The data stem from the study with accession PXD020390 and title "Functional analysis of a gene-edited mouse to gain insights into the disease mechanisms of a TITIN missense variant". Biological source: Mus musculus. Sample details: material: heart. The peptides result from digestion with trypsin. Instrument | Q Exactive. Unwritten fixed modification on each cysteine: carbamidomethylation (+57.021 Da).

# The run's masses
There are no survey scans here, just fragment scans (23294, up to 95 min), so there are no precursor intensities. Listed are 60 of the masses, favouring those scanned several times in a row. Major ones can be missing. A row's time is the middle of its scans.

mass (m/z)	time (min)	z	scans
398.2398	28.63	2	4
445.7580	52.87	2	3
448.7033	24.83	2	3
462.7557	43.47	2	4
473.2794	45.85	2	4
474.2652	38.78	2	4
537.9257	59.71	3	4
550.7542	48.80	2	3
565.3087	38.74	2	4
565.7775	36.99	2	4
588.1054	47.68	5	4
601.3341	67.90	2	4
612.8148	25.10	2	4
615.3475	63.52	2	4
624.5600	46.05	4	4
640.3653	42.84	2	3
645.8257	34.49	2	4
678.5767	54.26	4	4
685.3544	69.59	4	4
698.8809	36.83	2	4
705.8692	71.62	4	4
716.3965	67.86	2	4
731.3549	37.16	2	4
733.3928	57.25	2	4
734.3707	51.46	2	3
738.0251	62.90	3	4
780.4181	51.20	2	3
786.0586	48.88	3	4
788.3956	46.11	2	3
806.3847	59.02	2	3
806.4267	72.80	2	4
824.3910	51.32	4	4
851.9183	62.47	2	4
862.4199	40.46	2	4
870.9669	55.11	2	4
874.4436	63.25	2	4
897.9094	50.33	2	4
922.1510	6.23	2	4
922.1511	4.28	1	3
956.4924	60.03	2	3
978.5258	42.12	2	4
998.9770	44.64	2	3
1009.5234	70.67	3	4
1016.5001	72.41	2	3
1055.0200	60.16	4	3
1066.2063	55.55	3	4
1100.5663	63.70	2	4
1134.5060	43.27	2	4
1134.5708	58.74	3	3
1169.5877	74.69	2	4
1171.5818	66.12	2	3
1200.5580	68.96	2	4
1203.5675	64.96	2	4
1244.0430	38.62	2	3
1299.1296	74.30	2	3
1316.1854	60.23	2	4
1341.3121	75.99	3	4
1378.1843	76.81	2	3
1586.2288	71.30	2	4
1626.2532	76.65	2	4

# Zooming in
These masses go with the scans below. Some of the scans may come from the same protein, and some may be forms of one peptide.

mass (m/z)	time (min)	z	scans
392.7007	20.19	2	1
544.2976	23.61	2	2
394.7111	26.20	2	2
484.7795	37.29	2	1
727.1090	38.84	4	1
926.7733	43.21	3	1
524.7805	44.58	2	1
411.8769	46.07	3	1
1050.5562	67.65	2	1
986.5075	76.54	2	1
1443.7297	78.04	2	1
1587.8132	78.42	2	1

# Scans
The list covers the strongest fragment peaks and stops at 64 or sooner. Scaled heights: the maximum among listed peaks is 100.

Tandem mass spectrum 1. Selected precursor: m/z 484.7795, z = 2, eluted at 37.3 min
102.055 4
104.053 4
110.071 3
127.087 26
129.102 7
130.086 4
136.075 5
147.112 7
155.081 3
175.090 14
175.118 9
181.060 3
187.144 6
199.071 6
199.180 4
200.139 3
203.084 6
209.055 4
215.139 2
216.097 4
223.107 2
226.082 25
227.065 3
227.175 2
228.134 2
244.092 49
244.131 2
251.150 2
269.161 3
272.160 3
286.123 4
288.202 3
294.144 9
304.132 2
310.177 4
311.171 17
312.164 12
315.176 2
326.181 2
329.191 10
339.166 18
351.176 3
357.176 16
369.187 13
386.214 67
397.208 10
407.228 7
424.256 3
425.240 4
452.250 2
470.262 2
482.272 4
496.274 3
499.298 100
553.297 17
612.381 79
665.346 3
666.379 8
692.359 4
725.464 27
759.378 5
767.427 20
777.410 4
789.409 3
Peaks accounted for:
ion	m/z
y1 +R	175.12
y3 +PG	329.19
y4 +G	386.21
y5 +L	499.30
y6 +L	612.38
y7 +I	725.46
b2 +EN	244.09
b3 +I	357.18
b4 +L	470.26
y3-NH3	312.16
y4-NH3	369.19
y5-NH3	482.27
b2-H2O	226.08
b2-NH3	227.07
b3-H2O	339.17
b4-H2O	452.25
b8-NH3	777.41
a1	102.06
a2	216.10
internal-GP-CO	127.09
internal-GP	155.08
internal-IL-CO	199.18
internal-NI-CO	200.14
internal-IL	227.18
internal-NI	228.13
Assignment: ENILLGPGR
P(correct): 50%
Runners-up: ENIILGPGR, 50%
Protein: Acyl-Coenzyme A dehydrogenase family, member 12 (Acad12, D3Z7X0)
Likely interfering peptide: AMTLGVSYK/2 at m/z 485.26, with y1 147.11, b2 203.08, b3 304.13, y2 310.18, y3 397.21, y4 496.27, y5 553.30, y6 666.38, y7 767.43

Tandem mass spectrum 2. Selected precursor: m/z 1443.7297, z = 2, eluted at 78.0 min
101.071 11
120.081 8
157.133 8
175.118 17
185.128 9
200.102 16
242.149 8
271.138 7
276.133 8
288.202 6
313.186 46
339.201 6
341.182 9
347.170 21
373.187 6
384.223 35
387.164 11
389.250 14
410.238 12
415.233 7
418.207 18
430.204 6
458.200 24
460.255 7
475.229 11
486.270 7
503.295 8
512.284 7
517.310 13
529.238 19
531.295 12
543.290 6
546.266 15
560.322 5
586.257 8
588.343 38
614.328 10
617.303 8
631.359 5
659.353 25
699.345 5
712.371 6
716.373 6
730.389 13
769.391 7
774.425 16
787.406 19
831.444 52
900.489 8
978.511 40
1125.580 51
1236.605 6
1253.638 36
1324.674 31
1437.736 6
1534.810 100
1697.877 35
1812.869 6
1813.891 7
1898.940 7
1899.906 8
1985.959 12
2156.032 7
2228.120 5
Peaks accounted for:
ion	m/z
y1 +R	175.12
y2 +L	288.20
y3 +T	389.25
y4 +Q	517.31
y5 +A	588.34
y6 +W	774.43
y7 +G	831.44
y8 +F	978.51
y9 +F	1125.58
y10 +Q	1253.64
y11 +A	1324.67
y13 +PL	1534.81
y14 +Y	1697.88
y20	2228.12
b2 +AI	185.13
b3 +Q	313.19
b4 +A	384.22
b5 +F	531.30
b7 +GA	659.35
b8 +A	730.39
b9 +G	787.41
b10 +L	900.49
y10-NH3	1236.61
b8-H2O	712.37
b9-H2O	769.39
a2	157.13
a5	503.30
internal-QA	200.10
internal-IQ	242.15
internal-QF	276.13
internal-QAF	347.17
internal-PLAQ	410.24
internal-IQAF	460.26
imm(Q)	101.07
imm(F)	120.08
Assignment: AIQAFGAAGLSSDYPLAQFFGWAQTLR
P(correct): 99%
Protein: Acyl-Coenzyme A dehydrogenase family, member 12 (Acad12, D3Z7X0)

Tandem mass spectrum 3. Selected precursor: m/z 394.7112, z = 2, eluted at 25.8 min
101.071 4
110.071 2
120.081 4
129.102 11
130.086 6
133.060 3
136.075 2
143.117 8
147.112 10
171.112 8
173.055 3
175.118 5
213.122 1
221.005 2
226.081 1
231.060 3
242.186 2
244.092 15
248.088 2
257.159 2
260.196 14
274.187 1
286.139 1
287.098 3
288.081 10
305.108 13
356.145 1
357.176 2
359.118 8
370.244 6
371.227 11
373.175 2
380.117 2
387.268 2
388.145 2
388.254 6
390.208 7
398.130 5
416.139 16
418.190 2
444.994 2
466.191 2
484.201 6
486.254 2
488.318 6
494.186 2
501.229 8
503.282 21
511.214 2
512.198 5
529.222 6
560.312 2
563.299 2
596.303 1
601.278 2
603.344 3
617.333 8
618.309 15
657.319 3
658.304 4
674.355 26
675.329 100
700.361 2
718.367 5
Peaks accounted for:
ion	m/z
y1 +K	147.11
y2 +L	260.20
y3 +Q	388.25
y4 +D	503.28
y5 +D	618.31
y6 +G	675.33
b2 +LG	171.11
b3 +D	286.14
b5 +DQ	529.22
y1-H2O	129.10
y1-NH3	130.09
y2-H2O	242.19
y3-H2O	370.24
y3-NH3	371.23
y4-NH3	486.25
y5-NH3	601.28
y6-H2O	657.32
y6-NH3	658.30
b5-H2O	511.21
b5-NH3	512.20
a2	143.12
a5	501.23
internal-GD	173.06
internal-DD	231.06
internal-DQ	244.09
internal-GDD	288.08
internal-DQL	357.18
internal-DDQ	359.12
internal-GDDQ	416.14
imm(Q)	101.07
Assignment: LGDDQLK
P(correct): 99%
Protein: Acyl-Coenzyme A dehydrogenase family, member 12 (Acad12, D3Z7X0)

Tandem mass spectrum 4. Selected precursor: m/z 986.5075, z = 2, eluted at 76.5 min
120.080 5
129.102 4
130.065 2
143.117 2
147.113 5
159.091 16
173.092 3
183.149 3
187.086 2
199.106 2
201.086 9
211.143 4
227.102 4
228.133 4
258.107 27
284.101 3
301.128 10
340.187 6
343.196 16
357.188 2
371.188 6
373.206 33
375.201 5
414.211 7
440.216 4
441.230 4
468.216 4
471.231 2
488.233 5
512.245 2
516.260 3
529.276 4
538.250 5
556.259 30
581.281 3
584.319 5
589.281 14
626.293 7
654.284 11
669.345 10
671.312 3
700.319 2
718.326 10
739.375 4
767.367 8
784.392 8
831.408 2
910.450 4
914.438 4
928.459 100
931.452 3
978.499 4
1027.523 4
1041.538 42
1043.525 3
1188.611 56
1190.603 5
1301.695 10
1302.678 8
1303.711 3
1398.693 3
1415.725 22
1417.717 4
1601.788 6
Peaks accounted for:
ion	m/z
y1 +K	147.11
y3 +PE	373.21
y4 +D	488.23
y5 +T	589.28
y6 +E	718.33
y7 +L	831.41
y8 +P	928.46
y9 +L	1041.54
y10 +F	1188.61
y11 +L	1301.70
y12 +N	1415.73
b2 +AE	201.09
b3 +G	258.11
b4 +L	371.19
b6 +WN	671.31
b7 +L	784.39
y1-H2O	129.10
y6-H2O	700.32
y8-H2O	910.45
b6-NH3	654.28
b7-NH3	767.37
b8-NH3	914.44
b9-NH3	1027.52
a2	173.09
a4	343.20
internal-LP-CO	183.15
internal-PE-CO	199.11
internal-LP	211.14
internal-PE	227.10
internal-NL	228.13
internal-WN	301.13
internal-PLE	340.19
internal-GLW	357.19
internal-NLF	375.20
internal-LWN	414.21
internal-PLET	441.23
internal-GLWN	471.23
internal-PLETD	556.26
imm(F)	120.08
imm(W)	159.09
Assignment: AEGLWNLFLPLETDPEK
P(correct): 99%
Protein: Acyl-Coenzyme A dehydrogenase family, member 12 (Acad12, D3Z7X0)

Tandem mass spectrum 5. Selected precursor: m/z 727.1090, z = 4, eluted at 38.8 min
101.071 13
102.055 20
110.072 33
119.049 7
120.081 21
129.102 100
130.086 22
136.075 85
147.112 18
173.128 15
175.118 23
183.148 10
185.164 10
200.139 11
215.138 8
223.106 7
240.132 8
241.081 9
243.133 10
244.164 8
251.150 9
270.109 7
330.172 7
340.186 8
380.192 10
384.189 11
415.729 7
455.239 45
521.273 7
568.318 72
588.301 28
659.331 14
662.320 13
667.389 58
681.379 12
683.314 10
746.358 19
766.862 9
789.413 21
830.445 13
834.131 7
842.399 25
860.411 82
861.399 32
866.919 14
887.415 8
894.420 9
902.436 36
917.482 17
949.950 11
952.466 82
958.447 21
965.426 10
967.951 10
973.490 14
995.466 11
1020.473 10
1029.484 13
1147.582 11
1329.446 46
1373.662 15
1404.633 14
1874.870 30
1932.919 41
Peaks accounted for:
ion	m/z
y1 +K	147.11
y4 +NGH	455.24
y5 +I	568.32
y6 +V	667.39
y7 +Y	830.45
y7++	415.73
y8 +S	917.48
y12	1404.63
y13++ +K	766.86
y15++ +SI	866.92
y16++ +A	902.44
y17 +E	1932.92
b6	588.30
b7 +A	659.33
b7++	330.17
b8 +S	746.36
b9 +N	860.41
b10 +I	973.49
b18	1874.87
y1-H2O	129.10
y1-NH3	130.09
y17-NH3++	958.45
b9-H2O	842.40
b20-H2O++	1029.48
internal-IE-CO	215.14
internal-IE	243.13
imm(E)	102.06
imm(H)	110.07
imm(Y)	136.08
Assignment: KVASSDASNIEASIKEEDNSYVINGHK
P(correct): 99%
Protein: Acyl-Coenzyme A dehydrogenase family, member 12 (Acad12, D3Z7X0)

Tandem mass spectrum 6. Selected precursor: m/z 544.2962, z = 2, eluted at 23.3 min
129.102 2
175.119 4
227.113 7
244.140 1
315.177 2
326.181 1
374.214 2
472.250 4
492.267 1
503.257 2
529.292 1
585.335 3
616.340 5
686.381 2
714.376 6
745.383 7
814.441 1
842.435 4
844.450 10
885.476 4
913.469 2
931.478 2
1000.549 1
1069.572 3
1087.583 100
Peaks accounted for:
ion	m/z
y1 +R	175.12
y3 +QA	374.21
y4 +E	503.26
y5 +I	616.34
y6 +E	745.38
y7 +V	844.45
y8 +R	1000.55
b2 +SR	244.14
b4 +VE	472.25
b5 +I	585.34
b6 +E	714.38
b7 +Q	842.44
b8 +A	913.47
y8-NH3++	492.27
b2-NH3	227.11
b3-NH3	326.18
a6	686.38
a7	814.44
a8	885.48
parent	1087.58
Assignment: SRVEIEQAR
P(correct): 99%
Protein: Acyl-Coenzyme A dehydrogenase family, member 12 (Acad12, D3Z7X0)

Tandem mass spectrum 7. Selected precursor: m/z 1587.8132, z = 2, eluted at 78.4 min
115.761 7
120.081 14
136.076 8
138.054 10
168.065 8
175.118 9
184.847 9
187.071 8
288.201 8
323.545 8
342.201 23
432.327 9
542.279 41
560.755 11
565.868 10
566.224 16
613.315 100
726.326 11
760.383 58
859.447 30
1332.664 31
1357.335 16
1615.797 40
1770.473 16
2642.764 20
Peaks accounted for:
ion	m/z
y1 +R	175.12
y2 +L	288.20
y11	1332.66
y13 +PW	1615.80
b3 +[+42.0106]-SLV	342.20
b5 +AE	542.28
b6 +A	613.32
b7 +F	760.38
b8 +V	859.45
imm(F)	120.08
imm(Y)	136.08
Assignment: [+42.0106]-SLVAEAFVSQIAATEPWPENATLYQQLR
P(correct): 90%
Protein: Metaxin-2 (Mtx2, O88441)

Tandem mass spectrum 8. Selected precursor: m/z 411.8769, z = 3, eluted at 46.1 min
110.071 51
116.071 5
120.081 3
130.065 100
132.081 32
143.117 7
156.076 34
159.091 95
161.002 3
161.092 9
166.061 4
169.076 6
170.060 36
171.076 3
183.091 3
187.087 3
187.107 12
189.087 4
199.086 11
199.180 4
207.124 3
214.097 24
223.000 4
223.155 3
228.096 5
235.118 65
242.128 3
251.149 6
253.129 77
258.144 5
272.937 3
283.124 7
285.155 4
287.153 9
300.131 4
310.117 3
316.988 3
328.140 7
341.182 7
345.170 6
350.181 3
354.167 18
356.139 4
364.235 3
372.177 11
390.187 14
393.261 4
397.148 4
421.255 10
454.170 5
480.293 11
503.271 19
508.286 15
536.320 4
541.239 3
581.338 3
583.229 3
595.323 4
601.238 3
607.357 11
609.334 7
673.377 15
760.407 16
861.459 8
Peaks accounted for:
ion	m/z
y1 +H	156.08
y2 +P	253.13
y3 +H	390.19
y4 +L	503.27
y6 +GI	673.38
y7 +S	760.41
y8 +T	861.46
y2-H2O	235.12
y3-H2O	372.18
a2	345.17
internal-SGI	258.14
internal-ILH	364.24
internal-GILH	421.26
imm(H)	110.07
imm(W)	159.09
Assignment: WWTSGILHPH
P(correct): 99%
Protein: Acyl-Coenzyme A dehydrogenase family, member 12 (Acad12, D3Z7X0)

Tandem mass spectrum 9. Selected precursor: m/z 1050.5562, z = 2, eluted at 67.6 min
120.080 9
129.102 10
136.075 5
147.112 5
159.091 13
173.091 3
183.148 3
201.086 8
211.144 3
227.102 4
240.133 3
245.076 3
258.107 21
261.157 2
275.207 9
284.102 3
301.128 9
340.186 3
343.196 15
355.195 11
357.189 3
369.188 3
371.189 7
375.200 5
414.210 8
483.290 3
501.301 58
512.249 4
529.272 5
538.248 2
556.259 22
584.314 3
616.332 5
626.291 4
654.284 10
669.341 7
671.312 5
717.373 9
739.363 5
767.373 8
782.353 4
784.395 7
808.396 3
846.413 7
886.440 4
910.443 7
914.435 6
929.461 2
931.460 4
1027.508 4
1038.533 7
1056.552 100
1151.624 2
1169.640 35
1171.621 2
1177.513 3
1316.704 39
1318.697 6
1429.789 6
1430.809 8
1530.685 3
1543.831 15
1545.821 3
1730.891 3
Against scan 4, this peptide measures about 128.10 Da heavier. Shared peaks include that scan's b2, b3, b4, b6, b7 and y1. Shifted by that mass: that scan's y3 to 501.30 (y4 here), y4 to 616.33 (y5 here), y5 to 717.37 (y6 here), y6 to 846.41 (y7 here), y8 to 1056.55 (y9 here).
Peaks accounted for:
ion	m/z
y1 +K	147.11
y2 +K	275.21
y4 +PE	501.30
y5 +D	616.33
y6 +T	717.37
y7 +E	846.41
y9 +PL	1056.55
y10 +L	1169.64
y11 +F	1316.70
y12 +L	1429.79
y13 +N	1543.83
b2 +AE	201.09
b3 +G	258.11
b4 +L	371.19
b6 +WN	671.31
b7 +L	784.40
b8 +F	931.46
y1-H2O	129.10
y4-H2O	483.29
y9-H2O	1038.53
y10-H2O	1151.62
b6-NH3	654.28
b7-NH3	767.37
b8-NH3	914.44
a2	173.09
a4	343.20
internal-LP-CO	183.15
internal-LP	211.14
internal-PE	227.10
internal-LF	261.16
internal-WN	301.13
internal-PLE	340.19
internal-PEK	355.20
internal-GLW	357.19
internal-NLF	375.20
internal-LWN	414.21
internal-PLETD	556.26
imm(F)	120.08
imm(W)	159.09
Assignment: AEGLWNLFLPLETDPEKK
P(correct): 99%
Protein: Acyl-Coenzyme A dehydrogenase family, member 12 (Acad12, D3Z7X0)

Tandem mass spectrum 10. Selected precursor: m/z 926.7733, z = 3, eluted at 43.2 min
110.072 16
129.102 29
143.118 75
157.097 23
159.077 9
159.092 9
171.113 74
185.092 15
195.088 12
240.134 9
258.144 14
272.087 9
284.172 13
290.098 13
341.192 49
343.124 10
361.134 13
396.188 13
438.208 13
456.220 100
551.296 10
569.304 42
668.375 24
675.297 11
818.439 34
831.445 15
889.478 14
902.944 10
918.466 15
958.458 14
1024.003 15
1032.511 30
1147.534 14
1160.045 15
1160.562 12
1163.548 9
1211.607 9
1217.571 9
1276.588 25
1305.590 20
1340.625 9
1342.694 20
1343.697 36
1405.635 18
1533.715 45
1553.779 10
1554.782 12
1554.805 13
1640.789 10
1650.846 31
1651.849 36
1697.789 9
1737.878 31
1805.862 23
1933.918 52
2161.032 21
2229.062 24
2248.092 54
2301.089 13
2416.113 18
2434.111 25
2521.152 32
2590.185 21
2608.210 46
Peaks accounted for:
ion	m/z
y2 +HK	284.17
y3 +G	341.19
y4 +N[+0.9840]	456.22
y5 +I	569.30
y6 +V	668.38
y7 +Y	831.45
y8 +S	918.47
y9 +N	1032.51
y10 +D	1147.53
y11 +E	1276.59
y12 +E	1405.64
y13 +K	1533.72
y16++ +ASI	902.94
y17 +E	1933.92
y18++ +I	1024.00
y19 +N	2161.03
y20 +S	2248.09
y21++ +A	1160.05
y22 +D	2434.11
y22++	1217.57
y23 +S	2521.15
y24 +S	2608.21
b2 +VA	171.11
b3 +S	258.14
y1-H2O	129.10
y4-H2O	438.21
y17-H2O++	958.46
y21-H2O	2301.09
y22-H2O	2416.11
y24-H2O	2590.19
b3-H2O	240.13
a2	143.12
internal-AS	159.08
internal-GH	195.09
internal-SSD-H2O	272.09
internal-SSD	290.10
internal-ASSD	361.13
imm(H)	110.07
Assignment: VASSDASNIEASIKEEDNSYVIN[+0.9840]GHK
P(correct): 99%
Protein: Acyl-Coenzyme A dehydrogenase family, member 12 (Acad12, D3Z7X0)

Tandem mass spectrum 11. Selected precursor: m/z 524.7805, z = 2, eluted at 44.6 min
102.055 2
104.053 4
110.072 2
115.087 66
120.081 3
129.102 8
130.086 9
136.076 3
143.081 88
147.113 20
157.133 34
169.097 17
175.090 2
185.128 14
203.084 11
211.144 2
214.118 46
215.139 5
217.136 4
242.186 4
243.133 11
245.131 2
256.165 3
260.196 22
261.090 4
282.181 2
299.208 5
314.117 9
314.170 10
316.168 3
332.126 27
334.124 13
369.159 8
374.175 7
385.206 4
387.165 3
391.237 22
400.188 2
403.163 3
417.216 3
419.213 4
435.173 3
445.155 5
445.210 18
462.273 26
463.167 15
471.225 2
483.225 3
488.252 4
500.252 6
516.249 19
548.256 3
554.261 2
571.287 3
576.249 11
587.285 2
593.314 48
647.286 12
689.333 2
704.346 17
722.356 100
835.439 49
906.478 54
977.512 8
Peaks accounted for:
ion	m/z
y1 +K	147.11
y2 +I	260.20
y3 +M	391.24
y4 +A	462.27
y5 +M	593.31
y6 +E	722.36
y7 +L	835.44
y8 +A	906.48
y9 +A	977.51
b2 +AA	143.08
b3 +A	214.12
b6 +LEM	587.29
y1-H2O	129.10
y1-NH3	130.09
y2-H2O	242.19
y6-H2O	704.35
a2	115.09
internal-AL-CO	157.13
internal-MA-CO	175.09
internal-AL	185.13
internal-MA	203.08
internal-LE-CO	215.14
internal-MI-CO	217.14
internal-LE	243.13
internal-MI	245.13
internal-AAL	256.17
internal-EM	261.09
internal-EMA-H2O	314.12
internal-ALE	314.17
internal-AMI	316.17
internal-EMA	332.13
internal-MAM	334.12
internal-LEM	374.18
internal-AALE	385.21
internal-ALEM	445.21
internal-EMAM	463.17
imm(E)	102.06
imm(M)	104.05
Assignment: AAALEMAMIK
P(correct): 99%
Protein: Acyl-Coenzyme A dehydrogenase family, member 12 (Acad12, D3Z7X0)

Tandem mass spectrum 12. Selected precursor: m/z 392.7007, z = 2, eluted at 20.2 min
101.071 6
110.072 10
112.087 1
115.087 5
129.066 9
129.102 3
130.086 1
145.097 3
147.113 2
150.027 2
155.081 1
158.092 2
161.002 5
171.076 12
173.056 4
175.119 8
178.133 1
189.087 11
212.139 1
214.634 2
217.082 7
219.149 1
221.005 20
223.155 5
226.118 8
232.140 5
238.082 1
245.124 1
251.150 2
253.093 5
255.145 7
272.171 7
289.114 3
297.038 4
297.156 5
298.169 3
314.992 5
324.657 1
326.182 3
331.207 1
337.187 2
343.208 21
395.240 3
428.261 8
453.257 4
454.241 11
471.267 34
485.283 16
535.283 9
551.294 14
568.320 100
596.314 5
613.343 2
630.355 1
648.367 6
Peaks accounted for:
ion	m/z
y1 +R	175.12
y2 +P	272.17
y3 +A	343.21
y4 +Q	471.27
y5 +P	568.32
b2 +TD	217.08
y1-NH3	158.09
y2-NH3	255.15
y3-NH3	326.18
y4-H2O	453.26
y4-NH3	454.24
y5-NH3	551.29
a2	189.09
internal-PQ	226.12
internal-PQA	297.16
imm(Q)	101.07
imm(R-NH3)	112.09
Assignment: TDPQAPR
P(correct): 99%
Protein: Acyl-Coenzyme A dehydrogenase family, member 12 (Acad12, D3Z7X0)

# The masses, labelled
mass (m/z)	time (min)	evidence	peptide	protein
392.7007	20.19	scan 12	TDPQAPR	Acad12
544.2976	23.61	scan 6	SRVEIEQAR	Acad12
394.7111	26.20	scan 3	LGDDQLK	Acad12
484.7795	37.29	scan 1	ENILLGPGR (I or L uncertain)	Acad12
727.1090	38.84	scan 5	KVASSDASNIEASIKEEDNSYVINGHK	Acad12
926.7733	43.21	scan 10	VASSDASNIEASIKEEDNSYVIN[+0.9840]GHK	Acad12
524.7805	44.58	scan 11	AAALEMAMIK	Acad12
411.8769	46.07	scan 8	WWTSGILHPH	Acad12
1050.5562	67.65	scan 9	AEGLWNLFLPLETDPEKK	Acad12
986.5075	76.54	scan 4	AEGLWNLFLPLETDPEK	Acad12
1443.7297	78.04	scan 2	AIQAFGAAGLSSDYPLAQFFGWAQTLR	Acad12
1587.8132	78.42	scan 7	[+42.0106]-SLVAEAFVSQIAATEPWPENATLYQQLR	Mtx2

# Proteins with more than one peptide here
- Scans 1, 2, 3, 4, 5, 6, 8, 9, 10, 11 and 12: 11 peptides of Acyl-Coenzyme A dehydrogenase family, member 12 (Acad12, D3Z7X0). These scans cover residues 201-218, 289-325, 335-341, 388-396, 454-462, 479-488 and 502-535 of its 555 residues.